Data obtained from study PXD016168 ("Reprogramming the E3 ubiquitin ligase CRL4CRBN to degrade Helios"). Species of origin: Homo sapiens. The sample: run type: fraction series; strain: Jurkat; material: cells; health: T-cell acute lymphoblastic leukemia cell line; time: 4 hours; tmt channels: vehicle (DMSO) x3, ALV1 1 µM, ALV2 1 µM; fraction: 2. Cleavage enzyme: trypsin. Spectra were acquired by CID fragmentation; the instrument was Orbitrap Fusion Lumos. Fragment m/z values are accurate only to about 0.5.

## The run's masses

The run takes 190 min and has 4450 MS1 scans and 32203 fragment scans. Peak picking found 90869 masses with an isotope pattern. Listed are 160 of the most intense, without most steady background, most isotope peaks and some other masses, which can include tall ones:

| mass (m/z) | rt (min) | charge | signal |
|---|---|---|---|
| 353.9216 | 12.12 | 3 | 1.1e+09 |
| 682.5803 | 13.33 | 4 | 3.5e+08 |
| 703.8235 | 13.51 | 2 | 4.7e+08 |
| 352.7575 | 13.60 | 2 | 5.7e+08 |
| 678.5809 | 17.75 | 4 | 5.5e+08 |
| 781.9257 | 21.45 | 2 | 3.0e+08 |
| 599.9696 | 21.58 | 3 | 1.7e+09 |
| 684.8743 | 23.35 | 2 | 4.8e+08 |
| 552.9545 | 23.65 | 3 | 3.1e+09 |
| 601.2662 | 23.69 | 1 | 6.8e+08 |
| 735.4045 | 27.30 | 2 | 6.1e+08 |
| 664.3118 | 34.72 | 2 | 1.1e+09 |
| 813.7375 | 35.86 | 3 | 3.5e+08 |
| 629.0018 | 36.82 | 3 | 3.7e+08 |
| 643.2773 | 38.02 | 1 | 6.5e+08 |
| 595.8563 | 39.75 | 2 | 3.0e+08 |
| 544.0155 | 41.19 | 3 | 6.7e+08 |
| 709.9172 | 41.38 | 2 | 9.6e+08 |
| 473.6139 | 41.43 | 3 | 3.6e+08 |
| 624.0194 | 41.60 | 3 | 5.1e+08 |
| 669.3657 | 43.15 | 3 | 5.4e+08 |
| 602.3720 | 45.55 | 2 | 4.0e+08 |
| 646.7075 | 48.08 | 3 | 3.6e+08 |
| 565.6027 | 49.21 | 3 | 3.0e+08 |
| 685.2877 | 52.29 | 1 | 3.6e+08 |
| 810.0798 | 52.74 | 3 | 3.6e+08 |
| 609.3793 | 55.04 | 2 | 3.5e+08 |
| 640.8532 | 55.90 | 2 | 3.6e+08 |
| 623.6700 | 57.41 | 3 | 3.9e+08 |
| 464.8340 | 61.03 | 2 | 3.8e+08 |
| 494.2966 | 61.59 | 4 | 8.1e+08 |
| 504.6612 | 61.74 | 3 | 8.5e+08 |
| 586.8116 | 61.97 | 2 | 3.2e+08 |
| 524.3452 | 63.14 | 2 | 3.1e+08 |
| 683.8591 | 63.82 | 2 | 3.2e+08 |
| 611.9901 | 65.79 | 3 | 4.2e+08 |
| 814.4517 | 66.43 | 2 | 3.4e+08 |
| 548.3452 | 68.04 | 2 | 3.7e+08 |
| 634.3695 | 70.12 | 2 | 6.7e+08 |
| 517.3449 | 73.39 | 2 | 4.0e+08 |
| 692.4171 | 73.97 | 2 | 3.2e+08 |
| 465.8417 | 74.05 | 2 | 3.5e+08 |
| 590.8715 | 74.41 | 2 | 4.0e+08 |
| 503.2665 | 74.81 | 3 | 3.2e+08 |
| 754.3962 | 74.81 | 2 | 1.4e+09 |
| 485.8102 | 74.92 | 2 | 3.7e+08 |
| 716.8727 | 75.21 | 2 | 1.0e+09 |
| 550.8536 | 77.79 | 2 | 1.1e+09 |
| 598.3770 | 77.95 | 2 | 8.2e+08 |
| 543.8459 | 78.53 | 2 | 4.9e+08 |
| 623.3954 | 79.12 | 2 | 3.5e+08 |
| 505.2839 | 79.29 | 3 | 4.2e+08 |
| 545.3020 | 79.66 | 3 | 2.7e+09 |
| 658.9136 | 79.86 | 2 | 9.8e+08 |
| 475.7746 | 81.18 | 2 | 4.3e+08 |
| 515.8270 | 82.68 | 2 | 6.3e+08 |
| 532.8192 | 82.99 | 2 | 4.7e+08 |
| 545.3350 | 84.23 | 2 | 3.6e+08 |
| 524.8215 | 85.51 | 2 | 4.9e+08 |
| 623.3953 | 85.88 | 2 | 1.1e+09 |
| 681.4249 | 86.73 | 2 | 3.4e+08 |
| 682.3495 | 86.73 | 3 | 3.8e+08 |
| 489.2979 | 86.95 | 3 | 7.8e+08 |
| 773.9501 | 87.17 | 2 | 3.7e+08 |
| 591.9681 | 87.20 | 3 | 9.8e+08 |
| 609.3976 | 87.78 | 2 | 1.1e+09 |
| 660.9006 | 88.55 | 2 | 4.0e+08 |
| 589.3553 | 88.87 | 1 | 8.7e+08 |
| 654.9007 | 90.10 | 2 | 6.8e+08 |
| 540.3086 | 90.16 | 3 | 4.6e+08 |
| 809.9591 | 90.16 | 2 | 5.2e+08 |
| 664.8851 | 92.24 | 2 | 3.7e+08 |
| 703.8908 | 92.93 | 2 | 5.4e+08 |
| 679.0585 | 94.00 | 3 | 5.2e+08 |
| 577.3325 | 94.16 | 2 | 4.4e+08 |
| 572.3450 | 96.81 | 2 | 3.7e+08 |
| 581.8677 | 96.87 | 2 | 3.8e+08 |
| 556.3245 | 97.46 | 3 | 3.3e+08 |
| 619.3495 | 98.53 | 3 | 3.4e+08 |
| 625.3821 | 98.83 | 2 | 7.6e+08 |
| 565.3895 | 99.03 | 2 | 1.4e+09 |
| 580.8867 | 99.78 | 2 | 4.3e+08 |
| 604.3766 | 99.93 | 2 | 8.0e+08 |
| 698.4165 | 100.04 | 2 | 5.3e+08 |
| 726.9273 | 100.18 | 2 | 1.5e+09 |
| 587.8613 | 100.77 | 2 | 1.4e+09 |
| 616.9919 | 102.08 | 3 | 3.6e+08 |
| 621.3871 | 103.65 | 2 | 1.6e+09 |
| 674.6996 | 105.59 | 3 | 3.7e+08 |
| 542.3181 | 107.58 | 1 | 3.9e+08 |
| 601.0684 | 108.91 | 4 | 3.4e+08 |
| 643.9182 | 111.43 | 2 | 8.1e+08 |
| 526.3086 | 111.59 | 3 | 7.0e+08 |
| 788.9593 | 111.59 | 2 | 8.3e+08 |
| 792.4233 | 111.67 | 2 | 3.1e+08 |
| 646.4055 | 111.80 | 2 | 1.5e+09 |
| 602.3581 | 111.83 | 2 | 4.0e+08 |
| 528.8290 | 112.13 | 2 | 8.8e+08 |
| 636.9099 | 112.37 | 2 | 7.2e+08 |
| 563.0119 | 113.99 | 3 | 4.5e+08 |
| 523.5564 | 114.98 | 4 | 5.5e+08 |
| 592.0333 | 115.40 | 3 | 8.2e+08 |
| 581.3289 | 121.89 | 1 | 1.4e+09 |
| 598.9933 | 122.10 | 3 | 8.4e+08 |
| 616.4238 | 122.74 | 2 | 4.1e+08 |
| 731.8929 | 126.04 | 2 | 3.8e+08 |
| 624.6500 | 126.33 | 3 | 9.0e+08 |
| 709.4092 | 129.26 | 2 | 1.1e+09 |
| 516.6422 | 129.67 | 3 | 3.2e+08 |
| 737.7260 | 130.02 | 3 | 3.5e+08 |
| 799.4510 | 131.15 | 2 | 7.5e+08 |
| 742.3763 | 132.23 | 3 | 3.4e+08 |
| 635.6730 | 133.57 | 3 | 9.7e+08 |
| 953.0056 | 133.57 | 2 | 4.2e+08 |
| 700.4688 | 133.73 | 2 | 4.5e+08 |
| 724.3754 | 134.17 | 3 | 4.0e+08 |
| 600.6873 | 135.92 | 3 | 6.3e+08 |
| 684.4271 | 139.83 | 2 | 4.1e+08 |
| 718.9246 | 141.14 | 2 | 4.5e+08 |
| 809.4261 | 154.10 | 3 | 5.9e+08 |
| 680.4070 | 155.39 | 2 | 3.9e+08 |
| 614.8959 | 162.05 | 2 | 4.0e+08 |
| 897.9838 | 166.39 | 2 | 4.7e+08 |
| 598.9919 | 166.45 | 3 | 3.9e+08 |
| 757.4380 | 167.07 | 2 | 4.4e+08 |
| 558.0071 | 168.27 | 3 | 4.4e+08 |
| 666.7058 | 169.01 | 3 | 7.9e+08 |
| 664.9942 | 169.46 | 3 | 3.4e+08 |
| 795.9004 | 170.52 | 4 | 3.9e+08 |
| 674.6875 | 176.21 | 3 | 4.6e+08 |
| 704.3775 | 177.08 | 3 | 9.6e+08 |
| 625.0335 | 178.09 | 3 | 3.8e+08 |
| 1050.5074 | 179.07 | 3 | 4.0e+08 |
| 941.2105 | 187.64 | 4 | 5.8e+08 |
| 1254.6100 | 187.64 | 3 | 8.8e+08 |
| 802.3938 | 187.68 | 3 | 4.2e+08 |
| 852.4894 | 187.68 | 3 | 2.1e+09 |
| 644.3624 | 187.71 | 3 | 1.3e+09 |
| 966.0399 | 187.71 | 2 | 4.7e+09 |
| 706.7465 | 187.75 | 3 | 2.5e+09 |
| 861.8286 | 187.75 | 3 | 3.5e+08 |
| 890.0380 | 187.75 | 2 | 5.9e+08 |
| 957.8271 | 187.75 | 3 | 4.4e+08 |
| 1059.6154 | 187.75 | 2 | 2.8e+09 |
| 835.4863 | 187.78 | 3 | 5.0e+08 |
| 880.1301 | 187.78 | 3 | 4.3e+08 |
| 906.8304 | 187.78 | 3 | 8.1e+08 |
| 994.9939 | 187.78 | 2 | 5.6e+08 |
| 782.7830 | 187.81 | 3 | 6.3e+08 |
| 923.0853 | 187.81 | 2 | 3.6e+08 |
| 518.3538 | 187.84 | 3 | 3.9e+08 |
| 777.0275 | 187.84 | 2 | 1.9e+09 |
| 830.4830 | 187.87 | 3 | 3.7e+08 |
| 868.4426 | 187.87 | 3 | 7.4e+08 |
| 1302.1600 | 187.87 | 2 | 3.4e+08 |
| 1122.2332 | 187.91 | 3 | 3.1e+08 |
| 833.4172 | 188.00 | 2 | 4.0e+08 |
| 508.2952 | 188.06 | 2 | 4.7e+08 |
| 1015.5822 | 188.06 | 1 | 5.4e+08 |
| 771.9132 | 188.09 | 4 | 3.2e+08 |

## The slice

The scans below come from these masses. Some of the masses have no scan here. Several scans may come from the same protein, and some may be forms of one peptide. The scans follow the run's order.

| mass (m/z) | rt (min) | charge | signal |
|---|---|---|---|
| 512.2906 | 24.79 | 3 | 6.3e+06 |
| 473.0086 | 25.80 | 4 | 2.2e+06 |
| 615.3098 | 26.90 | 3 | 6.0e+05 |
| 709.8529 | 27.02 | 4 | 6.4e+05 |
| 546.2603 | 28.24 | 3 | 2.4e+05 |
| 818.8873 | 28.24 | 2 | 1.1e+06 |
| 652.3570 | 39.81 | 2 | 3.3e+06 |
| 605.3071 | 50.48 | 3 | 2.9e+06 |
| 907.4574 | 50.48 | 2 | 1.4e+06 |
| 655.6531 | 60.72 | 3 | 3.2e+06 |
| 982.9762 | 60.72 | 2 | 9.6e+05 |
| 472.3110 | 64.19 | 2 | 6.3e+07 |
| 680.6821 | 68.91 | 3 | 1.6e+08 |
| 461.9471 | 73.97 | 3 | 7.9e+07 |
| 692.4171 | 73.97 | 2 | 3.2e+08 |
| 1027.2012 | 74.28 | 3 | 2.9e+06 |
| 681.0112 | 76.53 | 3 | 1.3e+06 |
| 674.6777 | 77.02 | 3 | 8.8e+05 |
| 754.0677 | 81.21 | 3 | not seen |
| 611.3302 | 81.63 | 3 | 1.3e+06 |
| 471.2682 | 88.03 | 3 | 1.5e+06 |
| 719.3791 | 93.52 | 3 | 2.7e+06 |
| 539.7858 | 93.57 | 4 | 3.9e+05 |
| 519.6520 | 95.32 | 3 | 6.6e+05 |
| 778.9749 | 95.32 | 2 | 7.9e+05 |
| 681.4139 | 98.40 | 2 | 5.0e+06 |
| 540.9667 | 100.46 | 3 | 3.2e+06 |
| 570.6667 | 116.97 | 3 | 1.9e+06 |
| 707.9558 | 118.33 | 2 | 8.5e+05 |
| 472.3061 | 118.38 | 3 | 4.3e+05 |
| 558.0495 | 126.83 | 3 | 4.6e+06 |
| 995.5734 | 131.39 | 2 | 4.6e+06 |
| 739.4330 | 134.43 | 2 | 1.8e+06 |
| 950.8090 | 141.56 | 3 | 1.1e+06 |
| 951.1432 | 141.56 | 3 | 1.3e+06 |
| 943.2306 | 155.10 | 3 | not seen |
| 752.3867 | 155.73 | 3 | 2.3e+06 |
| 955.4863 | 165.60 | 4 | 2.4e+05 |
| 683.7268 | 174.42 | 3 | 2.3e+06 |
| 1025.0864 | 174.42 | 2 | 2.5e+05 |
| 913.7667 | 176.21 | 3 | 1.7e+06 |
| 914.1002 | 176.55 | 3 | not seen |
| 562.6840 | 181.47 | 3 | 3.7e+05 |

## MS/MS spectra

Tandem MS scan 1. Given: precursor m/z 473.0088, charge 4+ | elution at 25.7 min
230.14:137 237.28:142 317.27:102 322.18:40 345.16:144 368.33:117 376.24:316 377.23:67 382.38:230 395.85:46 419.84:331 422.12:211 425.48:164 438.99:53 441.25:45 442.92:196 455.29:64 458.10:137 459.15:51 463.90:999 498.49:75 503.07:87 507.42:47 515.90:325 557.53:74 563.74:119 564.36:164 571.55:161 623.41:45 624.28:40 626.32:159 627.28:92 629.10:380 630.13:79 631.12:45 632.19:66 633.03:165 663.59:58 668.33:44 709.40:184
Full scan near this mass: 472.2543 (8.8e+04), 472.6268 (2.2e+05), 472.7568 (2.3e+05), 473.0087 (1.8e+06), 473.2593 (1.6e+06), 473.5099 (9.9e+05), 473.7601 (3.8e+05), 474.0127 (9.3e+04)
Fragment matches:
y2^2+ 237.28
y3^2+ or a1 317.27
b1 345.16
y1 376.24
y1 13C 377.23
b5^2+ 382.38
b9^3+ 419.84
y8^3+ 422.12
y2-18 455.29
b2 458.10
b2 13C 459.15
b7^2+ 503.07
y6^2+ 507.42
y11^3+ 515.90
y7^2+ 563.74
b8^2+ 571.55
y8-18^2+ 623.41
b4 626.32
b9^2+ 629.10
y8^2+ 632.19
Peptide: [TMT6plex]-DLPAHLQHDC[Carbamidomethyl]PK[TMT6plex]
Reliability: 0.99
Protein: TNF receptor-associated factor 4 (TRAF4, Q9BUZ4)

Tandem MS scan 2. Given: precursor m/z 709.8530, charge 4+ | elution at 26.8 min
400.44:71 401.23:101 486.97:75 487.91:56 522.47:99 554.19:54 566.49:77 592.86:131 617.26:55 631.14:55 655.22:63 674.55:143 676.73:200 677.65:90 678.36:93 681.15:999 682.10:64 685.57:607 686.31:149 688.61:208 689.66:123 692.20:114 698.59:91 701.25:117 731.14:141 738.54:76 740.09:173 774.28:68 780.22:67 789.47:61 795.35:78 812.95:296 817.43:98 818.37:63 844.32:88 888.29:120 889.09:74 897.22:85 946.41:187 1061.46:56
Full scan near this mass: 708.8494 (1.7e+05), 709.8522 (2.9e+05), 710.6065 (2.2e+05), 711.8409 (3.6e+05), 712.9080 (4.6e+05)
Fragment matches:
y3 401.23
y7^2+ 522.47
y13^3+ 592.86
b4 617.26
b11^2+ 681.15
prec-98^4+ 685.57
b5-18 686.31
y10^2+ 738.54
y11-98^2+ 740.09
b18^3+ 812.95
b6 817.43
b6 13C 818.37
y14-98^2+ or b14^2+ 897.22
b7 946.41
b8 1061.46
Peptide: [TMT6plex]-NEGSSIEDAQTS[Phospho]QHATLK[TMT6plex]PER
Reliability: 0.60
Close rivals: [TMT6plex]-NEGSSIEDAQT[Phospho]SQHATLK[TMT6plex]PER (prob. 0.10); [TMT6plex]-NEGSSIEDAQTSQHAT[Phospho]LK[TMT6plex]PER (prob. 0.10); anything else (prob. 0.20)
Positional isomers that this scan does not fully resolve.
Protein: CASP8-associated protein 2 (CASP8AP2, Q9UKL3)

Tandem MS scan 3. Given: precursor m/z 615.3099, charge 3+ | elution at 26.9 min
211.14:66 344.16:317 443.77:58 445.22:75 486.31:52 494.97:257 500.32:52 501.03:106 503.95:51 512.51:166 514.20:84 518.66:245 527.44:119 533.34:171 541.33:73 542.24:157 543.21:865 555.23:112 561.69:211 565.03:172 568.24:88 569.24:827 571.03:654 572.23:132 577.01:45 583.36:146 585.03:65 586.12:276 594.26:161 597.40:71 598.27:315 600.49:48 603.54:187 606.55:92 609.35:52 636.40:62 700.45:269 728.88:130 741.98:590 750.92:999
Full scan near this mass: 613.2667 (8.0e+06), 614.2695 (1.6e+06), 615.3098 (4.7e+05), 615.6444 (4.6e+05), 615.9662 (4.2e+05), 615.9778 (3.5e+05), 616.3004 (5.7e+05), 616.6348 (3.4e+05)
Fragment matches:
y3 344.16
b6^2+ 443.77
y4 445.22
b11^3+ 501.03
b7^2+ 512.51
y5-18 or b3-17 555.23
b13^3+ 571.03
b8-18^2+ 577.01
b8^2+ 586.12
prec-18^3+ 609.35
b9^2+ 636.40
b4 or b10^2+ 700.45
b11-18^2+ 741.98
b11^2+ 750.92
Peptide: [TMT6plex]-RGEQADHFTQTPLD
Reliability: 0.99
Protein: Alanyl-tRNA editing protein Aarsd1 (AARSD1, Q9BTE6)

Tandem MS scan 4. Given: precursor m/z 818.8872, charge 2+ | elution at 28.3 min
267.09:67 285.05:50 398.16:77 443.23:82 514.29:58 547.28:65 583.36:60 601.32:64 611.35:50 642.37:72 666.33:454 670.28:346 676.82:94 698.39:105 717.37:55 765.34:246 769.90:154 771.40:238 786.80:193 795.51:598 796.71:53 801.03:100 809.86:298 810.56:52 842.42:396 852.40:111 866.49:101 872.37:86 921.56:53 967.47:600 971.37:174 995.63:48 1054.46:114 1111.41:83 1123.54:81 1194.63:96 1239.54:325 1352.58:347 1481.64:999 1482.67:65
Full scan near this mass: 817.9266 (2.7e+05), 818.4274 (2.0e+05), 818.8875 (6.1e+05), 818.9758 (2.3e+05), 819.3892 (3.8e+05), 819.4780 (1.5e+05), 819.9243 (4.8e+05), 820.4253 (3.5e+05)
Fragment matches:
y2-18 267.09
y2 285.05
y3 398.16
y5 583.36
b4 666.33
y6 670.28
b5 765.34
prec-18^2+ 809.86
prec-17^2+ 810.56
b6 852.40
y8 872.37
b7 967.47
y9 971.37
b8 1054.46
b9 1111.41
b10 1239.54
b11 1352.58
b12 1481.64
b12 13C 1482.67
Peptide: [TMT6plex]-ASYDVSDSGQLEH
Reliability: 0.99
Protein: ATP-dependent 6-phosphofructokinase, platelet type (PFKP, Q01813)

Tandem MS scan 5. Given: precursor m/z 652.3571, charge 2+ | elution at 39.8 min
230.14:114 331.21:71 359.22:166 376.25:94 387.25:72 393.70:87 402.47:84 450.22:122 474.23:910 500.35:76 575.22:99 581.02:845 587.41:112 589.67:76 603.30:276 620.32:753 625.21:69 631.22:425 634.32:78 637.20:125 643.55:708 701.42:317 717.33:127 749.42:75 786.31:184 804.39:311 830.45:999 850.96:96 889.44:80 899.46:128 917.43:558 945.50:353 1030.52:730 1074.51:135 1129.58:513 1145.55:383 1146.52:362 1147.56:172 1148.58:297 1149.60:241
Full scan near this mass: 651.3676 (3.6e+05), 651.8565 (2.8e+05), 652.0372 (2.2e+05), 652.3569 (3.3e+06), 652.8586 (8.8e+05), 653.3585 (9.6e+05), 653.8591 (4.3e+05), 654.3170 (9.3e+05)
Fragment matches:
a1 331.21
b1 359.22
y3 387.25
b2 474.23
y4 500.35
a3 575.22
y5 587.41
b3 603.30
prec-18^2+ 643.55
y6 701.42
b4 717.33
b5-18 786.31
b5 804.39
y7 830.45
a6 889.44
b6-18 899.46
b6 917.43
y8 945.50
b7 1030.52
b8 1129.58
Peptide: [TMT6plex]-EDENSLLVR
Reliability: 0.99
Protein: CASP8-associated protein 2 (CASP8AP2, Q9UKL3)

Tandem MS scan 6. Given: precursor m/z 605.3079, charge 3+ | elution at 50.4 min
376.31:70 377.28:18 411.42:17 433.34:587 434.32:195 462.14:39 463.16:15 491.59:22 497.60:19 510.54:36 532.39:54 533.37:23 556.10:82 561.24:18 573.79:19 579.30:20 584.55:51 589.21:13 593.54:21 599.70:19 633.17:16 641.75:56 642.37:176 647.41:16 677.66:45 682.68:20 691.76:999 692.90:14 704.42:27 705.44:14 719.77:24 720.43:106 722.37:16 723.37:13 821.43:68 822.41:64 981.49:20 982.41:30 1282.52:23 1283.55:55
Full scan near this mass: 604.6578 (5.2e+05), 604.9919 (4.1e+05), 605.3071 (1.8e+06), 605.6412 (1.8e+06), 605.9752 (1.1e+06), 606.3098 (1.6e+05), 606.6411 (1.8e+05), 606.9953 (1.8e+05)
Fragment matches:
y1 376.31
y1 13C 377.28
y2 433.34
y2 13C 434.32
y3 532.39
y3 13C 533.37
b7^2+ 556.10
b8^2+ 584.55
b9^2+ 641.75
y4 647.41
b10^2+ 691.76
b11^2+ 719.77
b4 722.37
b5 821.43
b6 981.49
b9 1282.52
Peptide: [TMT6plex]-AYEEVC[Carbamidomethyl]EGDVGK[TMT6plex]
Reliability: 0.99
Protein: E3 ubiquitin-protein ligase HERC2 (HERC2, O95714)

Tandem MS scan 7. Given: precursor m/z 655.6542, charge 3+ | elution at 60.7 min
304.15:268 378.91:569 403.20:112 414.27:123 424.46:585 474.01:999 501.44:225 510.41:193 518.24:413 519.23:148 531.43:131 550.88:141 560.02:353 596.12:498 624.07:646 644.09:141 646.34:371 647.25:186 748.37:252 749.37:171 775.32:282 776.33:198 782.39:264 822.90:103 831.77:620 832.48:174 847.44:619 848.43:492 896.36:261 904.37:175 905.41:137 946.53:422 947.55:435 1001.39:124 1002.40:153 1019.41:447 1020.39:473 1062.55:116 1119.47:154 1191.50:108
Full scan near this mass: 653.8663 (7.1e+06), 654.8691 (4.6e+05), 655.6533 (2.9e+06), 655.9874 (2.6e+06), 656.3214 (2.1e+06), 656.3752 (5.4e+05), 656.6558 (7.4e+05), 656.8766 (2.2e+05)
Fragment matches:
y2 304.15
y3 403.20
b2 414.27
b7^2+ 474.01
b3 or y8-18^2+ 501.44
y8^2+ 510.41
y4 518.24
y4 13C 519.23
b8^2+ 531.43
y9-18^2+ 550.88
y9^2+ 560.02
b9^2+ 596.12
y5 646.34
y5 13C 647.25
b5 748.37
y6 775.32
b13^2+ 831.77
b6 847.44
b14^2+ 896.36
y7 904.37
b7 946.53
y8-18 1001.39
y8-17 1002.40
y8 1019.41
Peptide: [TMT6plex]-ALSSC[Carbamidomethyl]VVDEEQDVER
Reliability: 0.99
Protein: DNA repair and recombination protein RAD54-like (RAD54L, Q92698)

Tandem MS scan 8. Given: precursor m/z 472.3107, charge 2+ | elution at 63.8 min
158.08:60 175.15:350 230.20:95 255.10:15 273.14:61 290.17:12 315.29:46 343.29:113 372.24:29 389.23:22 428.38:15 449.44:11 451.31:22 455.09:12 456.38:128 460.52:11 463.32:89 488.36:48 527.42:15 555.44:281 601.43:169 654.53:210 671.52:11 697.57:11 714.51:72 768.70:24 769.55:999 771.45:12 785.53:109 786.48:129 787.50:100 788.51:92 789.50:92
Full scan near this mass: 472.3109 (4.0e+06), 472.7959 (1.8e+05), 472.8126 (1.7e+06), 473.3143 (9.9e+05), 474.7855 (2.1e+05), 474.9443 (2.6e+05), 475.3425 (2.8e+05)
Fragment matches: none
Peptide: unassigned

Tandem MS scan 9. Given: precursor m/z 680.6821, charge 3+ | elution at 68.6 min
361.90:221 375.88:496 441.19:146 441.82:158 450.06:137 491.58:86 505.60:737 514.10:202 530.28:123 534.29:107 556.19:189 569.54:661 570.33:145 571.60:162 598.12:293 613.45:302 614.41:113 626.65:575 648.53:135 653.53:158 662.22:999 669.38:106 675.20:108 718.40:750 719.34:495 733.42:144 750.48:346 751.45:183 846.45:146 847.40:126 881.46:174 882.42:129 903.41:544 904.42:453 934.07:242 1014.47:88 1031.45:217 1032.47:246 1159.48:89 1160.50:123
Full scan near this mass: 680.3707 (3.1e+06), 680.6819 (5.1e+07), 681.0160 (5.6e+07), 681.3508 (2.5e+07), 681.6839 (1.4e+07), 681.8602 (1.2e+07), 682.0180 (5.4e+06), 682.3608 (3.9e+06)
Fragment matches:
b5^2+ 375.88
b6^2+ 441.19
b7^2+ 505.60
y4 534.29
b8^2+ 569.54
b9^2+ 598.12
b4 613.45
b4 13C 614.41
b10^2+ 626.65
b11^2+ 662.22
y6 718.40
b5-17 733.42
b5 750.48
b5 13C 751.45
y8 846.45
b6 881.46
y9 903.41
y10-17 1014.47
y10 1031.45
y11 1159.48
Peptide: [TMT6plex]-NVLGHMQQGGAPSPFDR
Reliability: 0.99
Protein: ATP-dependent 6-phosphofructokinase, platelet type (PFKP, Q01813)

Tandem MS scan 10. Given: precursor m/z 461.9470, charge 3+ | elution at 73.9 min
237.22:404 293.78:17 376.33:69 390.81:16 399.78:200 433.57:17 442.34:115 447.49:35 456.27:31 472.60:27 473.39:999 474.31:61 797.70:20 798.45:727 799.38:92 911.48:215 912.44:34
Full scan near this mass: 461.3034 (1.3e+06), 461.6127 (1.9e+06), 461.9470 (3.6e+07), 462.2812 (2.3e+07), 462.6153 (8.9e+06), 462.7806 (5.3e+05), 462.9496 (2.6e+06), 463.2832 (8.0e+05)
Fragment matches:
y2^2+ 237.22
y1 376.33
b5^2+ 399.78
b6-18^2+ 447.49
y6^2+ 472.60
y2 473.39
y2 13C 474.31
b5 798.45
b5 13C 799.38
b6 911.48
b6 13C 912.44
Peptide: [TMT6plex]-LPDDQIPK[TMT6plex]
Reliability: 0.99
Protein: ATP-dependent 6-phosphofructokinase, platelet type (PFKP, Q01813)

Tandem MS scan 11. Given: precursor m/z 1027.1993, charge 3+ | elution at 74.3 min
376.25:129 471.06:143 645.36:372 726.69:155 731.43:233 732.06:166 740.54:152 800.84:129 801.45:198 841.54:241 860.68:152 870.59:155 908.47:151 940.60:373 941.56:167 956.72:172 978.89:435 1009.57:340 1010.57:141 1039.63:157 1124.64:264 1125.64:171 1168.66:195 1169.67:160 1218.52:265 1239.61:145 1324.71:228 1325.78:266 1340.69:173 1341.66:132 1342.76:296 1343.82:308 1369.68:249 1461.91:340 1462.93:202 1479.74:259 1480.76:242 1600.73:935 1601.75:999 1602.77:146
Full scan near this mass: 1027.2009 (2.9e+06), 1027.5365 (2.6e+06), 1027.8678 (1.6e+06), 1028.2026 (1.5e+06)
Fragment matches:
y1 376.25
b4 645.36
b12-18^2+ 731.43
b12^2+ 740.54
y13^2+ 800.84
b6 841.54
b14^2+ 870.59
y7 908.47
b7 940.60
b7 13C 941.56
y16^2+ 956.72
b16^2+ 978.89
y8 1009.57
y8 13C 1010.57
b8 1039.63
y9 1124.64
y9 13C 1125.64
b9 1168.66
y21^2+ 1218.52
y10 1239.61
b11-18 1324.71
y23^2+ 1325.78
y11 1340.69
y11 13C 1341.66
b11 1342.76
b24-18^2+ 1343.82
b12 1479.74
b12 13C 1480.76
y13 1600.73
y13 13C 1601.75
Peptide: [TMT6plex]-LSSQPVVVESSHPYTDDTSTSGTVK[TMT6plex]
Reliability: 0.99
Protein: E3 ubiquitin-protein ligase HERC2 (HERC2, O95714)

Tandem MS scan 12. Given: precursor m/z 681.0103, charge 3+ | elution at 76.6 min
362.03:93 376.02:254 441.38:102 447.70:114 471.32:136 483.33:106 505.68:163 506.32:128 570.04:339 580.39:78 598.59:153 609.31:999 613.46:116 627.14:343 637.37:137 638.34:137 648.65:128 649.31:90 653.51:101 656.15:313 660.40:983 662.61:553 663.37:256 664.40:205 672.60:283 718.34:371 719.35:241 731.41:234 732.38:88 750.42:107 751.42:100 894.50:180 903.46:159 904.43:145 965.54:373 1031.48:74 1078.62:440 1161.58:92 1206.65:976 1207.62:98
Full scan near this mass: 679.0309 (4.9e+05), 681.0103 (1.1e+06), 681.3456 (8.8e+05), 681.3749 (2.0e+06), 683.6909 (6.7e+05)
Against scan 9, the neutral mass is about 0.98 Da heavier. The peaks in common include scan 9's b7^2+, b8^2+, b9^2+, b10^2+, b11^2+, y6, y9 and y10.
Fragment matches:
b5^2+ 376.02
b6^2+ 441.38
b7^2+ 505.68
b8^2+ 570.04
b9^2+ 598.59
b4 613.46
b10^2+ 627.14
y12-18^2+ 637.37
b11-18^2+ 653.51
b11^2+ 662.61
y6 718.34
b5 750.42
y9 903.46
y10 1031.48
Peptide: [TMT6plex]-NVLGHMQ[Deamidated]QGGAPSPFDR
Reliability: 0.60
Close rivals: [TMT6plex]-N[Deamidated]VLGHMQQGGAPSPFDR (prob. 0.35)
Positional isomers that this scan does not fully resolve.
Protein: ATP-dependent 6-phosphofructokinase, platelet type (PFKP, Q01813)

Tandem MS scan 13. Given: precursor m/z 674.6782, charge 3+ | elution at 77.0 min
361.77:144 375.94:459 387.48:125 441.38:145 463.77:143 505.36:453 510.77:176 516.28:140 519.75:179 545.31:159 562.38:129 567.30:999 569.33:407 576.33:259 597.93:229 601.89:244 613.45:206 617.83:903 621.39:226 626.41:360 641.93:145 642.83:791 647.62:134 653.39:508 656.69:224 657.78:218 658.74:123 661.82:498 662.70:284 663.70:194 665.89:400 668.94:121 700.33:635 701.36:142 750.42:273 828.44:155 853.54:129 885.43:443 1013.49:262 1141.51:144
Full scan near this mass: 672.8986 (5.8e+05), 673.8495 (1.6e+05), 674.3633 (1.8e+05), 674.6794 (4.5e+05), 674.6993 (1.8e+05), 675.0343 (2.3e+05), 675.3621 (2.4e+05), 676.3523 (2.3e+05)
Fragment matches: none
Peptide: no peptide assigned

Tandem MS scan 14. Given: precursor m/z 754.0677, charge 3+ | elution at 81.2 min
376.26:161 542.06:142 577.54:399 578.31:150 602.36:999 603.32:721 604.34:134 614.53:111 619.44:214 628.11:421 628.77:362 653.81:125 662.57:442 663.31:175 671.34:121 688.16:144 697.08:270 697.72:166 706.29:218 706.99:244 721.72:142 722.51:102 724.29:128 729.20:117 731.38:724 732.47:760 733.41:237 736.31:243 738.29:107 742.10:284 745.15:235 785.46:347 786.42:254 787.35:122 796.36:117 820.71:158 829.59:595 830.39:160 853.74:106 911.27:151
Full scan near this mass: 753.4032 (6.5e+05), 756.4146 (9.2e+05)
Fragment matches: none
Peptide: not identified

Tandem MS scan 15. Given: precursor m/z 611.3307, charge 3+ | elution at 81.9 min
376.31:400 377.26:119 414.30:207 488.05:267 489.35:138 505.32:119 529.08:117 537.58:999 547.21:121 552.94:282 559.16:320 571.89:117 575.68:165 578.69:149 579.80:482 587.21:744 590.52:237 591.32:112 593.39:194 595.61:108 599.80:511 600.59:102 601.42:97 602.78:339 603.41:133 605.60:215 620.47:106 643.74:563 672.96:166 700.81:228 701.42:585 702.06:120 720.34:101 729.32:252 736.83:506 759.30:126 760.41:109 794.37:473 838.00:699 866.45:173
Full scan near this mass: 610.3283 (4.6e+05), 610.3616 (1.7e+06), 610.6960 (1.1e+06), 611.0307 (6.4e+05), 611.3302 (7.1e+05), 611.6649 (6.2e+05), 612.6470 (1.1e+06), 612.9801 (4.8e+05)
Fragment matches:
y1 376.31
y1 13C 377.26
y5^2+ or b5-18 414.30
y2 489.35
y7^2+ 537.58
b6 547.21
b11^2+ 571.89
y8^2+ 587.21
prec-18^3+ 605.60
y9^2+ 643.74
y10^2+ 700.81
b14^2+ 729.32
y11^2+ 736.83
b8 759.30
y12^2+ 794.37
y14^2+ 866.45
Peptide: TGSDADLVVFHNSLK[TMT6plex]
Reliability: 0.99
Protein: 2'-5'-oligoadenylate synthase 2 (OAS2, P29728)

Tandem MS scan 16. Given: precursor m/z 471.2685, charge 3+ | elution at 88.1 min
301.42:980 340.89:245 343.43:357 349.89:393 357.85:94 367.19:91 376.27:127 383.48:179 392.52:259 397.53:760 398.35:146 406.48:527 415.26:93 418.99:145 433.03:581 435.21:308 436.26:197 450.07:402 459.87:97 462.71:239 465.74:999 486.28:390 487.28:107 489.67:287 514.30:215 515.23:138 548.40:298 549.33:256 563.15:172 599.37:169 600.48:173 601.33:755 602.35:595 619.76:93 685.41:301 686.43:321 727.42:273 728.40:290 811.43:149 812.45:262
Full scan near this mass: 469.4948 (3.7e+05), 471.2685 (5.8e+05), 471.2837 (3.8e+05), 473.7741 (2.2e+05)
Fragment matches:
y5^2+ 301.42
b4^2+ 349.89
y6^2+ 357.85
b1 367.19
b5^2+ 406.48
y8^2+ 450.07
a2 486.28
b2 514.30
y5 601.33
b9^2+ 619.76
b5 811.43
Peptide: [TMT6plex]-HFPSLPELSR
Reliability: 0.95
Protein: Zinc finger protein 646 (ZNF646, O15015)

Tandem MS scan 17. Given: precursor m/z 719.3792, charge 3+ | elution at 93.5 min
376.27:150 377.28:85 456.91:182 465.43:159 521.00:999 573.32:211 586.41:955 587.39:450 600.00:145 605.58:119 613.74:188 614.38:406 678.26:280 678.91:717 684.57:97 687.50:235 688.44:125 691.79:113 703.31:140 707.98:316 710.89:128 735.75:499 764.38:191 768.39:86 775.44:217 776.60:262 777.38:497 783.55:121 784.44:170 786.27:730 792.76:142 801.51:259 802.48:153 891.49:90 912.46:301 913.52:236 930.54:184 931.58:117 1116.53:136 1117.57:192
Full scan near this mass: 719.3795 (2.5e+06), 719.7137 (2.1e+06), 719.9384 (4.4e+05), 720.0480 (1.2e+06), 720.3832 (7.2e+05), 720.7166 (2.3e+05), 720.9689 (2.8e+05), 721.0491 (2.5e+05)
Fragment matches:
y1 376.27
b6^2+ 456.91
b7^2+ 521.00
b3 573.32
y3 586.41
y3 13C 587.39
y13^3+ 600.00
b9^2+ 678.26
y4 687.50
y4 13C 688.44
y9^2+ 691.79
b10^2+ 735.75
b5 775.44
y11-18^2+ or y5-18 783.55
y5-17 784.44
b11^2+ 786.27
y11^2+ 792.76
y5 801.51
y5 13C 802.48
b6 912.46
y6 930.54
y6 13C 931.58
y7 1116.53
Peptide: [TMT6plex]-EVDAMHQWENTPLK[TMT6plex]
Reliability: 0.99
Protein: CASP8-associated protein 2 (CASP8AP2, Q9UKL3)

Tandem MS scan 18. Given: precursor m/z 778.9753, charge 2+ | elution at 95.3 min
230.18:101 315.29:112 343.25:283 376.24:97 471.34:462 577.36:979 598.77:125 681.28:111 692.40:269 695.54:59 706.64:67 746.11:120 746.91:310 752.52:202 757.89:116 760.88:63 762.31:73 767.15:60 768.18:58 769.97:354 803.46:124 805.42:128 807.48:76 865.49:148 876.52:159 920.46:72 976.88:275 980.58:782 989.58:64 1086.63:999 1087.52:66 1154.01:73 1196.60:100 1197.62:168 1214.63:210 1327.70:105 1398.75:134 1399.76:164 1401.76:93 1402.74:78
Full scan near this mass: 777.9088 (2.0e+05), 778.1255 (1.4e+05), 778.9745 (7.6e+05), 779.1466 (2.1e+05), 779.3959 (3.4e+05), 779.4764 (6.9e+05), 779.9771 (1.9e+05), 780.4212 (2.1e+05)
Fragment matches:
a1 315.29
b1 343.25
y1 376.24
b2 471.34
y4 577.36
b4 681.28
y5 692.40
b5 752.52
prec-18^2+ 769.97
y6 805.42
b6 865.49
y7 876.52
b7 980.58
y8 989.58
y9 1086.63
y9 13C 1087.52
y10-18 1196.60
y10-17 1197.62
y10 1214.63
Peptide: [TMT6plex]-IQPLAIDGGSK[TMT6plex]
Reliability: 0.99
Protein: DNA repair and recombination protein RAD54-like (RAD54L, Q92698)

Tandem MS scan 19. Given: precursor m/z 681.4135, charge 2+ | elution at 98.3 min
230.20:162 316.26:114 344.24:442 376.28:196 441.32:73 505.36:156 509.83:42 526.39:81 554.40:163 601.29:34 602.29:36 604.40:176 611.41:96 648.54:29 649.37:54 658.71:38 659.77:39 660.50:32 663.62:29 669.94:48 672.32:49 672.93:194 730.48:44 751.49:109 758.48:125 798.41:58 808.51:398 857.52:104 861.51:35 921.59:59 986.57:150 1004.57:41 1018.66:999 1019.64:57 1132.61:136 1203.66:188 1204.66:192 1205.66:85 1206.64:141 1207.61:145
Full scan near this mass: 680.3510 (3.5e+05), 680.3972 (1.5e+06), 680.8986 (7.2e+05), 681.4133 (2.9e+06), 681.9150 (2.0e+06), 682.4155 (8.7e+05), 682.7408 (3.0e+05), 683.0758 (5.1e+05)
Fragment matches:
a1 316.26
b1 344.24
y1 376.28
b2 441.32
y2 505.36
y7^2+ 509.83
a3 526.39
b3 554.40
y3 604.40
b4 611.41
a5 730.48
y4 751.49
b5 758.48
y5 808.51
b6 857.52
y6 921.59
b7 986.57
y7 1018.66
y7 13C 1019.64
Peptide: [TMT6plex]-NPIGFVEK[TMT6plex]
Reliability: 0.99
Protein: ZZ-type zinc finger-containing protein 3 (ZZZ3, Q8IYH5)

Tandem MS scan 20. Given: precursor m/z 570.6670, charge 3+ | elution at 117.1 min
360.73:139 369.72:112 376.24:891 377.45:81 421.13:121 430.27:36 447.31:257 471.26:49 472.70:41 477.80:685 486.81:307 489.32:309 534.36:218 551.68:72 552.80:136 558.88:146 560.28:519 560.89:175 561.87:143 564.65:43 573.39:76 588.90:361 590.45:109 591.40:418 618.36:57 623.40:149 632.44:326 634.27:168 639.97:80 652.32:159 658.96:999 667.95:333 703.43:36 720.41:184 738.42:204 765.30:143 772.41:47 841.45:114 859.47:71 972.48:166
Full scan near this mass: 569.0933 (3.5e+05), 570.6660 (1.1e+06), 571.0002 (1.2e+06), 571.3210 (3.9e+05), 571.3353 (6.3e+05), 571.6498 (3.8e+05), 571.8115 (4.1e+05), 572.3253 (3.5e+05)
Fragment matches:
y5^2+ 369.72
y1 376.24
y2 447.31
b7-18^2+ 477.80
b7^2+ 486.81
y3 534.36
b8^2+ 560.28
prec-18^3+ 564.65
y4-18 573.39
b9^2+ 588.90
y4 591.40
b10-18^2+ 623.40
b10^2+ 632.44
b11-18^2+ 658.96
b11^2+ 667.95
y5-18 720.41
y5 738.42
b5 772.41
b6-18 841.45
b6 859.47
b7 972.48
Peptide: [TMT6plex]-ELQTASIFGSAK[TMT6plex]
Reliability: 0.99
Protein: Twinkle mtDNA helicase (TWNK, Q96RR1)

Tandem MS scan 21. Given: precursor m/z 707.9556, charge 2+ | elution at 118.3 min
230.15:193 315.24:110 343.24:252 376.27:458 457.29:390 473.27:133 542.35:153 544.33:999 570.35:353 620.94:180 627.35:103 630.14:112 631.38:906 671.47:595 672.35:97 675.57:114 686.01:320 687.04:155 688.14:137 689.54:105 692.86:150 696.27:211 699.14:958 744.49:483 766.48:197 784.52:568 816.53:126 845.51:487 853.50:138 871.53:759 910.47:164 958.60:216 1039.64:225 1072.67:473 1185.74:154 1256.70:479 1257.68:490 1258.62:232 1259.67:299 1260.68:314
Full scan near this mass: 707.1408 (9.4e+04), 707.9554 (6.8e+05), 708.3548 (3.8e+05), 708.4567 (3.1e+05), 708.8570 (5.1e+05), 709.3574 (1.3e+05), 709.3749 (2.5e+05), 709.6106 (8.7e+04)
Fragment matches:
a1 315.24
b1 343.24
y1 376.27
b2 457.29
a3 542.35
y3 544.33
b3 570.35
y4 631.38
b4 671.47
b4 13C 672.35
prec-18^2+ 699.14
y5 744.49
b5-18 766.48
b5 784.52
y6 845.51
b6-18 853.50
b6 871.53
y7 958.60
b8 1039.64
y8 1072.67
Peptide: [TMT6plex]-LNLTLSPAK[TMT6plex]
Reliability: 0.99
Protein: CASP8-associated protein 2 (CASP8AP2, Q9UKL3)

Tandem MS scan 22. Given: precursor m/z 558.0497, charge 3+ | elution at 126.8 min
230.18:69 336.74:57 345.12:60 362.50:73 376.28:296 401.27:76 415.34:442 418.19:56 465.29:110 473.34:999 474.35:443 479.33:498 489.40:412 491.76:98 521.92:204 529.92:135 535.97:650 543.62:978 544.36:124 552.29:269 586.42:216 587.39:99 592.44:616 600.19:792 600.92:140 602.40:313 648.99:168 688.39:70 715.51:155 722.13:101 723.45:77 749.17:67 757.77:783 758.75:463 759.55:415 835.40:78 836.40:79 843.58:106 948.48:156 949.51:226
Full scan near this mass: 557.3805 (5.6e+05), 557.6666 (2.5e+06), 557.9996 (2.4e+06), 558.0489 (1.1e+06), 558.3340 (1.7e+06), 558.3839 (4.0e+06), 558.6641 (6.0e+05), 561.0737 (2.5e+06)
Fragment matches:
y1 376.28
b3^2+ 415.34
b4^2+ 479.33
y2 489.40
b5^2+ 535.97
y7^2+ 543.62
prec-18^3+ 552.29
b6^2+ 592.44
y3 602.40
b7^2+ 648.99
y4 715.51
y5 843.58
Peptide: [TMT6plex]-K[TMT6plex]LEQLLIK[TMT6plex]
Reliability: 0.99
Protein: ZZ-type zinc finger-containing protein 3 (ZZZ3, Q8IYH5)

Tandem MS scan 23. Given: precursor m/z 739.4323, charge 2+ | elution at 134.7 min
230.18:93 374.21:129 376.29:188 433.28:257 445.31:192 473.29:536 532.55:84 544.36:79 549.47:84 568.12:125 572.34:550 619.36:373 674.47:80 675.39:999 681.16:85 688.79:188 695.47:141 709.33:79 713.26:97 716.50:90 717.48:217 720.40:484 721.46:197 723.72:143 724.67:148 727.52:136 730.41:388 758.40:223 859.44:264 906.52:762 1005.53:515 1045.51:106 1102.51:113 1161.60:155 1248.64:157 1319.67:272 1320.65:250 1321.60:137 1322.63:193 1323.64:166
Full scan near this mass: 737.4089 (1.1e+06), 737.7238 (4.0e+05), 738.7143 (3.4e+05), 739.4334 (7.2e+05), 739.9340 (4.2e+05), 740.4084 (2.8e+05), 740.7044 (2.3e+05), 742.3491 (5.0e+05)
Fragment matches:
b2 374.21
y1 376.29
y2 433.28
a3 445.31
b3 473.29
a4 544.36
b4 572.34
y3 619.36
y4 720.40
y4 13C 721.46
prec-18^2+ 730.41
b5 758.40
b6 859.44
y5 906.52
y6 1005.53
b7 1045.51
b8 1102.51
y8 1161.60
Peptide: [TMT6plex]-SGVVWTWGK[TMT6plex]
Reliability: 0.99
Protein: E3 ubiquitin-protein ligase HERC2 (HERC2, O95714)

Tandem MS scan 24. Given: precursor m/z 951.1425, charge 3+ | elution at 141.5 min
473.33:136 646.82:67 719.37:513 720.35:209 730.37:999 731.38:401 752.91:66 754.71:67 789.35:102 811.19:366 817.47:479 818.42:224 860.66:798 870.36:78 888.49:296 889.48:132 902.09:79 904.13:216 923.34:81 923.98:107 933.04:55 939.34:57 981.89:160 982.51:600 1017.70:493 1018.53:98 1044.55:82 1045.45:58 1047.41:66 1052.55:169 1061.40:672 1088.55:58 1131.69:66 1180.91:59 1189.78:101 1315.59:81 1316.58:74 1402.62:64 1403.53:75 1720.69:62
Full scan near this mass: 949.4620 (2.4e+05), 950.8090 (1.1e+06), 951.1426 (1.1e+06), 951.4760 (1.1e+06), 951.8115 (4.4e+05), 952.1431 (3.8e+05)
Fragment matches:
y2 473.33
b4 719.37
b4 13C 720.35
y4 730.37
y4 13C 731.38
b12^2+ 811.19
y5 817.47
y5 13C 818.42
b13^2+ 860.66
y6 888.49
y6 13C 889.48
b14^2+ 904.13
b15-18^2+ 923.34
b16^2+ 981.89
b17^2+ 1017.70
y8 1044.55
y8 13C 1045.45
b7 1047.41
b18^2+ 1061.40
y9 1131.69
b20^2+ 1189.78
Peptide: [TMT6plex]-C[Carbamidomethyl]ESIPAC[Carbamidomethyl]TTEELVSGVASPC[Carbamidomethyl]PK[TMT6plex] with an M+1 precursor
Reliability: 0.90
Protein: CASP8-associated protein 2 (CASP8AP2, Q9UKL3)

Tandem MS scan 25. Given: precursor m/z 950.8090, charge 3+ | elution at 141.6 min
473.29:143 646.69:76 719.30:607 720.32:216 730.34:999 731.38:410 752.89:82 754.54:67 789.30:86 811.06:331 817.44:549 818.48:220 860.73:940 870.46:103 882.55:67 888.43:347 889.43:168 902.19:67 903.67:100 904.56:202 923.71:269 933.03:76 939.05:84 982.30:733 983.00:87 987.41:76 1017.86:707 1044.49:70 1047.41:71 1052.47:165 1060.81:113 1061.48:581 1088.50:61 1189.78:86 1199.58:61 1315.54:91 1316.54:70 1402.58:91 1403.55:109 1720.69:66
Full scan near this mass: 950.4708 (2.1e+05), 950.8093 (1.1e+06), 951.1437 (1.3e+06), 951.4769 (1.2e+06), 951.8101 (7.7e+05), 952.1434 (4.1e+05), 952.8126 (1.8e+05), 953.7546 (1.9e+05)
Fragment matches:
y2 473.29
b4 719.30
b4 13C 720.32
y4 730.34
y4 13C 731.38
b11^2+ 754.54
b12^2+ 811.06
y5 817.44
y5 13C 818.48
b13^2+ 860.73
y6-18 870.46
y6 888.43
y6 13C 889.43
b14^2+ 903.67
y16^2+ or b16^2+ 982.30
y7 987.41
y17^2+ or b17^2+ 1017.86
y8 1044.49
b7 1047.41
b18-18^2+ or b18-17^2+ 1052.47
b18^2+ 1061.48
b20^2+ 1189.78
Peptide: [TMT6plex]-C[Carbamidomethyl]ESIPAC[Carbamidomethyl]TTEELVSGVASPC[Carbamidomethyl]PK[TMT6plex]
Reliability: 0.90
Protein: CASP8-associated protein 2 (CASP8AP2, Q9UKL3)

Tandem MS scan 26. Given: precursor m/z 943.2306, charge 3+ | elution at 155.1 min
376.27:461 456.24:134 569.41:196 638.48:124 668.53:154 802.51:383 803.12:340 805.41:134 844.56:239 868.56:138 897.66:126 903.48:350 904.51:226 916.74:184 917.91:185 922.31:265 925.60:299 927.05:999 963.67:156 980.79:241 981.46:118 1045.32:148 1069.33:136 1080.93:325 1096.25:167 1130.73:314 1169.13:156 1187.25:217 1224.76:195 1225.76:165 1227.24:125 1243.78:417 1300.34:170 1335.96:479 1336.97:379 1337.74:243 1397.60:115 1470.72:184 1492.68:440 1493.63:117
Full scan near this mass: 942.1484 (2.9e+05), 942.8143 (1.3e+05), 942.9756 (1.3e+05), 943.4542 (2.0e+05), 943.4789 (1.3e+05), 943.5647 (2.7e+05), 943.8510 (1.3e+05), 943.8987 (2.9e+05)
Fragment matches:
y1 376.27
b2 456.24
b3 569.41
b4 668.53
y10^2+ 802.51
b6 868.56
a7 897.66
y6 903.48
y6 13C 904.51
y12^2+ 916.74
b7 925.60
y14^2+ 980.79
y15^2+ 1045.32
y16^2+ 1080.93
b10 1224.76
b10 13C 1225.76
Peptide: [TMT6plex]-IIIVAEGAIDTQNK[TMT6plex]PITSEK[TMT6plex]
Reliability: 0.99
Protein: ATP-dependent 6-phosphofructokinase, platelet type (PFKP, Q01813)

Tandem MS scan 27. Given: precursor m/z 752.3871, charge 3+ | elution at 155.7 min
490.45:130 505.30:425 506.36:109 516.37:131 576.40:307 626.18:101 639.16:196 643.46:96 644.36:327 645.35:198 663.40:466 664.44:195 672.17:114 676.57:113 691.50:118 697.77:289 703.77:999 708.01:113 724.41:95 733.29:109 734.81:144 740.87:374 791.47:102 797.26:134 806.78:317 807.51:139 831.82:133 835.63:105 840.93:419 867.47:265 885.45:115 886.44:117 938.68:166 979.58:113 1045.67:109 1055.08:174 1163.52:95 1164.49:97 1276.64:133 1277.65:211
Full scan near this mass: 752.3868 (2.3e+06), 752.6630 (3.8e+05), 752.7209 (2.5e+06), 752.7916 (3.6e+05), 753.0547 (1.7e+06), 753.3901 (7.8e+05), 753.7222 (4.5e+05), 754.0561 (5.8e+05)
Fragment matches:
y7^2+ 490.45
y2 505.30
y2 13C 506.36
y3 576.40
b11^2+ 639.16
b6 644.36
y4 663.40
y4 13C 664.44
y11-18^2+ 740.87
y5 791.47
y12^2+ 806.78
b8 885.45
y7 979.58
b17-18^2+ 1045.67
b10 1163.52
b11 1276.64
Peptide: MEAQALLQDYISTQSAK[TMT6plex]E
Reliability: 0.90
Protein: Alanyl-tRNA editing protein Aarsd1 (AARSD1, Q9BTE6)

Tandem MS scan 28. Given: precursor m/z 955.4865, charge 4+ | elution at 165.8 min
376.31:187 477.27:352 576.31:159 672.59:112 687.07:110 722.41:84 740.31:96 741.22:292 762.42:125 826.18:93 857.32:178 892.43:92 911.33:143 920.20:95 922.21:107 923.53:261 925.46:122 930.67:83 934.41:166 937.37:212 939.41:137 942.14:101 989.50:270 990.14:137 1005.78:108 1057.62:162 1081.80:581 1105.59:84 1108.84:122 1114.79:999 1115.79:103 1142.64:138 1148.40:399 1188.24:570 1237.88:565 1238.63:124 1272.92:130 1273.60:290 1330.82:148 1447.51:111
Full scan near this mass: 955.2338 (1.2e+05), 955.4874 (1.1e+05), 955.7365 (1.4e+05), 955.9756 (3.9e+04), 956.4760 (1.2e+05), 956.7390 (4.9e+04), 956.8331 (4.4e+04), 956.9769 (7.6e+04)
Fragment matches:
y1 376.31
y2 477.27
y3 576.31
y11^2+ 722.41
y5 762.42
y6 925.46
b6 989.50
b27^3+ or y27^3+ 1081.80
b29^3+ 1148.40
b19^2+ 1188.24
b20^2+ 1237.88
b21^2+ 1272.92
y9 1273.60
b24^2+ 1447.51
Peptide: [TMT6plex]-TFPNHYSIVTGLYEESHGIVANSM[Oxidation]YDAVTK[TMT6plex] with an M+1 precursor
Reliability: 0.90
Protein: Bis(5'-adenosyl)-triphosphatase ENPP4 (ENPP4, Q9Y6X5)

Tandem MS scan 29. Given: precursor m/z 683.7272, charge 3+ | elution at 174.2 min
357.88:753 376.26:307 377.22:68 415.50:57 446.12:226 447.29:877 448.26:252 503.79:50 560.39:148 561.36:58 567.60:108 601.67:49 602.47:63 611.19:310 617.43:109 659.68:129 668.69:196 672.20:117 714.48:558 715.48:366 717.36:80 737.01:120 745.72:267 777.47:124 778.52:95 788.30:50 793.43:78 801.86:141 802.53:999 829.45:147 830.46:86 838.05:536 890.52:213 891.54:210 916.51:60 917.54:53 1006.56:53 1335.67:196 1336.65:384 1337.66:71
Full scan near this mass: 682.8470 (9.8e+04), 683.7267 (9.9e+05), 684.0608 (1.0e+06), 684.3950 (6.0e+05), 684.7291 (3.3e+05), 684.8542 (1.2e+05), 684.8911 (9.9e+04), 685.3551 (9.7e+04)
Fragment matches:
y5^2+ 357.88
y1 376.26
y1 13C 377.22
y6^2+ 415.50
y2 447.29
y2 13C 448.26
b7^2+ 503.79
y3 560.39
y3 13C 561.36
b8^2+ 567.60
b9^2+ 611.19
y4 617.43
b10^2+ 668.69
y5 714.48
b11^2+ 717.36
y12^2+ 737.01
b12^2+ 745.72
b5 777.47
y6 829.45
y6 13C 830.46
b6 890.52
y7 916.51
b10 1335.67
Peptide: [TMT6plex]-VTFSLLDQSDPGLAK[TMT6plex]
Reliability: 0.99
Protein: TNF receptor-associated factor 4 (TRAF4, Q9BUZ4)

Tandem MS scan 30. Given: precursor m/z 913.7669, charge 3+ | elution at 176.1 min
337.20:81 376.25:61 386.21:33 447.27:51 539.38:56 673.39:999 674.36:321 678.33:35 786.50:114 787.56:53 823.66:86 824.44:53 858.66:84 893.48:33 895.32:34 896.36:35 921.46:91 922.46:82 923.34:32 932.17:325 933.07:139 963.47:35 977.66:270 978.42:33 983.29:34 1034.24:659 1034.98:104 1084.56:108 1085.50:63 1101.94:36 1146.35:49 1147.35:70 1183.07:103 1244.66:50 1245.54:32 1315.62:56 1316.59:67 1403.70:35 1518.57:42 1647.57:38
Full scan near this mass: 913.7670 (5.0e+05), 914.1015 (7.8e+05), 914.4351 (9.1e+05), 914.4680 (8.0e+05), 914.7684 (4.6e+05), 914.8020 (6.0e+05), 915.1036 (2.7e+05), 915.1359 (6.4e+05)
Fragment matches:
y4^2+ 337.20
y1 376.25
b2 386.21
y2 447.27
y4 673.39
y4 13C 674.36
b4 678.33
y5 786.50
y5 13C 787.56
b12^2+ 823.66
a6 893.48
b6 921.46
b14^2+ 977.66
b15^2+ 1034.24
b7 1084.56
b7 13C 1085.50
b8 1244.66
b8 13C 1245.54
b9 1315.62
Peptide: [TMT6plex]-GVYEGWYC[Carbamidomethyl]ASDEC[Carbamidomethyl]FLPEAK[TMT6plex]
Reliability: 0.99
Protein: Methionine--tRNA ligase, mitochondrial (MARS2, Q96GW9)

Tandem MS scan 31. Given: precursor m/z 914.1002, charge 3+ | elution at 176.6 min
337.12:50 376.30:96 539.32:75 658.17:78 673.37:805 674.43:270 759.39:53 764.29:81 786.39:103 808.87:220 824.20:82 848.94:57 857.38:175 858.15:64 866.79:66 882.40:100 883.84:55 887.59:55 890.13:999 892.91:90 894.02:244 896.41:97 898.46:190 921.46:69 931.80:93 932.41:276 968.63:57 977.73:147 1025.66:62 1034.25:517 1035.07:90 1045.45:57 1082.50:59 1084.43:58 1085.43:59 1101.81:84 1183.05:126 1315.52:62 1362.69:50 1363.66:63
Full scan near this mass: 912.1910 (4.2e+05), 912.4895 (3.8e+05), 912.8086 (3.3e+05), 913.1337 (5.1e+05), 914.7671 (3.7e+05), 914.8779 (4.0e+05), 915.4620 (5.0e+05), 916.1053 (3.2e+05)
Fragment matches:
y4^2+ 337.12
y1 376.30
b9^2+ 658.17
y4 673.37
y4 13C 674.43
b11^2+ 759.39
y5 786.39
b12^2+ 824.20
b6 921.46
b14-18^2+ 968.63
b14^2+ 977.73
b15^2+ 1034.25
b16^2+ 1082.50
b7 1084.43
b9 1315.52
Peptide: [TMT6plex]-GVYEGWYC[Carbamidomethyl]ASDEC[Carbamidomethyl]FLPEAK[TMT6plex] with an M+1 precursor
Reliability: 0.90
Protein: Methionine--tRNA ligase, mitochondrial (MARS2, Q96GW9)

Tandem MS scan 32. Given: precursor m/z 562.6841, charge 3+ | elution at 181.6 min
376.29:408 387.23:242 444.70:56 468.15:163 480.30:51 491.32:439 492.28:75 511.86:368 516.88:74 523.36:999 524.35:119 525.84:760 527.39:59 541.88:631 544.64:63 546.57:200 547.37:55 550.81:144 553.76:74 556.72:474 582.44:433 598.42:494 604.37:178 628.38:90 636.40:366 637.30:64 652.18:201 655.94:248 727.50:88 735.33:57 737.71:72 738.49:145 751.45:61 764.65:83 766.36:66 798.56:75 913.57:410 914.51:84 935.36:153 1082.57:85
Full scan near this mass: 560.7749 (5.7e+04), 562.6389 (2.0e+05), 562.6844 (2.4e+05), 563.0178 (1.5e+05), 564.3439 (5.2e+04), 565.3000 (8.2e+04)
Fragment matches:
y1 376.29
y4^2+ 387.23
y5^2+ 444.70
y6^2+ 480.30
b8-18^2+ 516.88
y2 523.36
y2 13C 524.35
b8^2+ 525.84
prec-18^3+ 556.72
b9^2+ 582.44
b4 628.38
y3 636.40
y3 13C 637.30
b10^2+ 655.94
b5 727.50
b6 798.56
b7 913.57
b7 13C 914.51
Peptide: [TMT6plex]-LITAVADHLFK[TMT6plex]
Reliability: 0.99
Protein: Alanyl-tRNA editing protein Aarsd1 (AARSD1, Q9BTE6)

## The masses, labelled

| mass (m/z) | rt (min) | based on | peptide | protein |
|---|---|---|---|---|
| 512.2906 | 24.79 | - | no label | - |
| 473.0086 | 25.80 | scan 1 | [TMT6plex]-DLPAHLQHDC[Carbamidomethyl]PK[TMT6plex] | TRAF4 |
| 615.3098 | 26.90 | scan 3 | [TMT6plex]-RGEQADHFTQTPLD | AARSD1 |
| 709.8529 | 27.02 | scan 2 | [TMT6plex]-NEGSSIEDAQTS[Phospho]QHATLK[TMT6plex]PER (site uncertain) | CASP8AP2 |
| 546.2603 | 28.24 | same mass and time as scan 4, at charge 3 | [TMT6plex]-ASYDVSDSGQLEH | PFKP |
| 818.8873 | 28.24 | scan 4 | [TMT6plex]-ASYDVSDSGQLEH | PFKP |
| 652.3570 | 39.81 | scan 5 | [TMT6plex]-EDENSLLVR | CASP8AP2 |
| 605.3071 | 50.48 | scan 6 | [TMT6plex]-AYEEVC[Carbamidomethyl]EGDVGK[TMT6plex] | HERC2 |
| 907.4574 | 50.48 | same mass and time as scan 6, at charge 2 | [TMT6plex]-AYEEVC[Carbamidomethyl]EGDVGK[TMT6plex] | HERC2 |
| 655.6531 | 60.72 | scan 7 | [TMT6plex]-ALSSC[Carbamidomethyl]VVDEEQDVER | RAD54L |
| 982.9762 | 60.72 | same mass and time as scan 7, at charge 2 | [TMT6plex]-ALSSC[Carbamidomethyl]VVDEEQDVER | RAD54L |
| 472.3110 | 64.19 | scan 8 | no label | - |
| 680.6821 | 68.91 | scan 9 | [TMT6plex]-NVLGHMQQGGAPSPFDR | PFKP |
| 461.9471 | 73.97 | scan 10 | [TMT6plex]-LPDDQIPK[TMT6plex] | PFKP |
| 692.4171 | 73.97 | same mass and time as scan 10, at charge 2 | [TMT6plex]-LPDDQIPK[TMT6plex] | PFKP |
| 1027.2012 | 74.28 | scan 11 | [TMT6plex]-LSSQPVVVESSHPYTDDTSTSGTVK[TMT6plex] | HERC2 |
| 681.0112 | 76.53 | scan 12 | [TMT6plex]-NVLGHMQ[Deamidated]QGGAPSPFDR (site uncertain) | PFKP |
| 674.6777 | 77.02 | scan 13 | no label | - |
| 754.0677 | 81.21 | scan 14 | no label | - |
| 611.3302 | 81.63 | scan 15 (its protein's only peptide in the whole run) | TGSDADLVVFHNSLK[TMT6plex] | OAS2 (rests on one peptide) |
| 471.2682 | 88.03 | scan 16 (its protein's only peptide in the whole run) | [TMT6plex]-HFPSLPELSR | ZNF646 (rests on one peptide) |
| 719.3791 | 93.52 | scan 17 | [TMT6plex]-EVDAMHQWENTPLK[TMT6plex] | CASP8AP2 |
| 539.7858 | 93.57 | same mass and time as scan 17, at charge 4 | [TMT6plex]-EVDAMHQWENTPLK[TMT6plex] | CASP8AP2 |
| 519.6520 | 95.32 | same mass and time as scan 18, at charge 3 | [TMT6plex]-IQPLAIDGGSK[TMT6plex] | RAD54L |
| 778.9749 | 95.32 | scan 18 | [TMT6plex]-IQPLAIDGGSK[TMT6plex] | RAD54L |
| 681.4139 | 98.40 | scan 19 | [TMT6plex]-NPIGFVEK[TMT6plex] | ZZZ3 |
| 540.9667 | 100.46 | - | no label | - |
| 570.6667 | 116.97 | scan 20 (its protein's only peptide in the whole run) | [TMT6plex]-ELQTASIFGSAK[TMT6plex] | TWNK (rests on one peptide) |
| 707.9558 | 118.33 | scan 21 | [TMT6plex]-LNLTLSPAK[TMT6plex] | CASP8AP2 |
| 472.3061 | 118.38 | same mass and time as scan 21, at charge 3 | [TMT6plex]-LNLTLSPAK[TMT6plex] | CASP8AP2 |
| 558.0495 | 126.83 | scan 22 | [TMT6plex]-K[TMT6plex]LEQLLIK[TMT6plex] | ZZZ3 |
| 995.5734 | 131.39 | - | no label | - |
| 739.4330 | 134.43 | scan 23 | [TMT6plex]-SGVVWTWGK[TMT6plex] | HERC2 |
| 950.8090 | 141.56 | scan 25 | [TMT6plex]-C[Carbamidomethyl]ESIPAC[Carbamidomethyl]TTEELVSGVASPC[Carbamidomethyl]PK[TMT6plex] | CASP8AP2 |
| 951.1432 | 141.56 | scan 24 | [TMT6plex]-C[Carbamidomethyl]ESIPAC[Carbamidomethyl]TTEELVSGVASPC[Carbamidomethyl]PK[TMT6plex] with an M+1 precursor | CASP8AP2 |
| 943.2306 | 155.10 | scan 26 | [TMT6plex]-IIIVAEGAIDTQNK[TMT6plex]PITSEK[TMT6plex] | PFKP |
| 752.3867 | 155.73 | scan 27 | MEAQALLQDYISTQSAK[TMT6plex]E | AARSD1 |
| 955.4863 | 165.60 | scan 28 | [TMT6plex]-TFPNHYSIVTGLYEESHGIVANSM[Oxidation]YDAVTK[TMT6plex] with an M+1 precursor | ENPP4 |
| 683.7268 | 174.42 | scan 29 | [TMT6plex]-VTFSLLDQSDPGLAK[TMT6plex] | TRAF4 |
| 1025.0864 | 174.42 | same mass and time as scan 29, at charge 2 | [TMT6plex]-VTFSLLDQSDPGLAK[TMT6plex] | TRAF4 |
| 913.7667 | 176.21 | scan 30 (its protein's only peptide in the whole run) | [TMT6plex]-GVYEGWYC[Carbamidomethyl]ASDEC[Carbamidomethyl]FLPEAK[TMT6plex] | MARS2 (rests on one peptide) |
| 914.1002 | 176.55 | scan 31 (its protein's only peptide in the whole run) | [TMT6plex]-GVYEGWYC[Carbamidomethyl]ASDEC[Carbamidomethyl]FLPEAK[TMT6plex] with an M+1 precursor | MARS2 (rests on one peptide) |
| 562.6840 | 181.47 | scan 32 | [TMT6plex]-LITAVADHLFK[TMT6plex] | AARSD1 |

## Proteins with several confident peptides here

- Scans 1 and 29: 2 peptides of TNF receptor-associated factor 4 (TRAF4, Q9BUZ4). These scans cover residues 125-136 and 386-400 of its 470 residues.
- Scans 2, 5, 17, 21, 24 and 25: 5 peptides of CASP8-associated protein 2 (CASP8AP2, Q9UKL3). These scans cover residues 450-463, 562-570, 654-662, 1267-1287 and 1351-1372 of its 1982 residues.
- Scans 3, 27 and 32: 3 peptides of Alanyl-tRNA editing protein Aarsd1 (AARSD1, Q9BTE6). These scans cover residues 75-88, 114-124 and 395-412 of its 412 residues.
- Scans 4, 9, 10, 12 and 26: 4 peptides of ATP-dependent 6-phosphofructokinase, platelet type (PFKP, Q01813). These scans cover residues 268-287, 401-408, 667-683 and 766-778 of its 784 residues.
- Scans 6, 11 and 23: 3 peptides of E3 ubiquitin-protein ligase HERC2 (HERC2, O95714). These scans cover residues 2582-2593, 3223-3231 and 3607-3631 of its 4834 residues.
- Scans 7 and 18: 2 peptides of DNA repair and recombination protein RAD54-like (RAD54L, Q92698). These scans cover residues 238-248 and 640-654 of its 747 residues.
- Scans 19 and 22: 2 peptides of ZZ-type zinc finger-containing protein 3 (ZZZ3, Q8IYH5). These scans cover residues 537-544 and 662-669 of its 903 residues.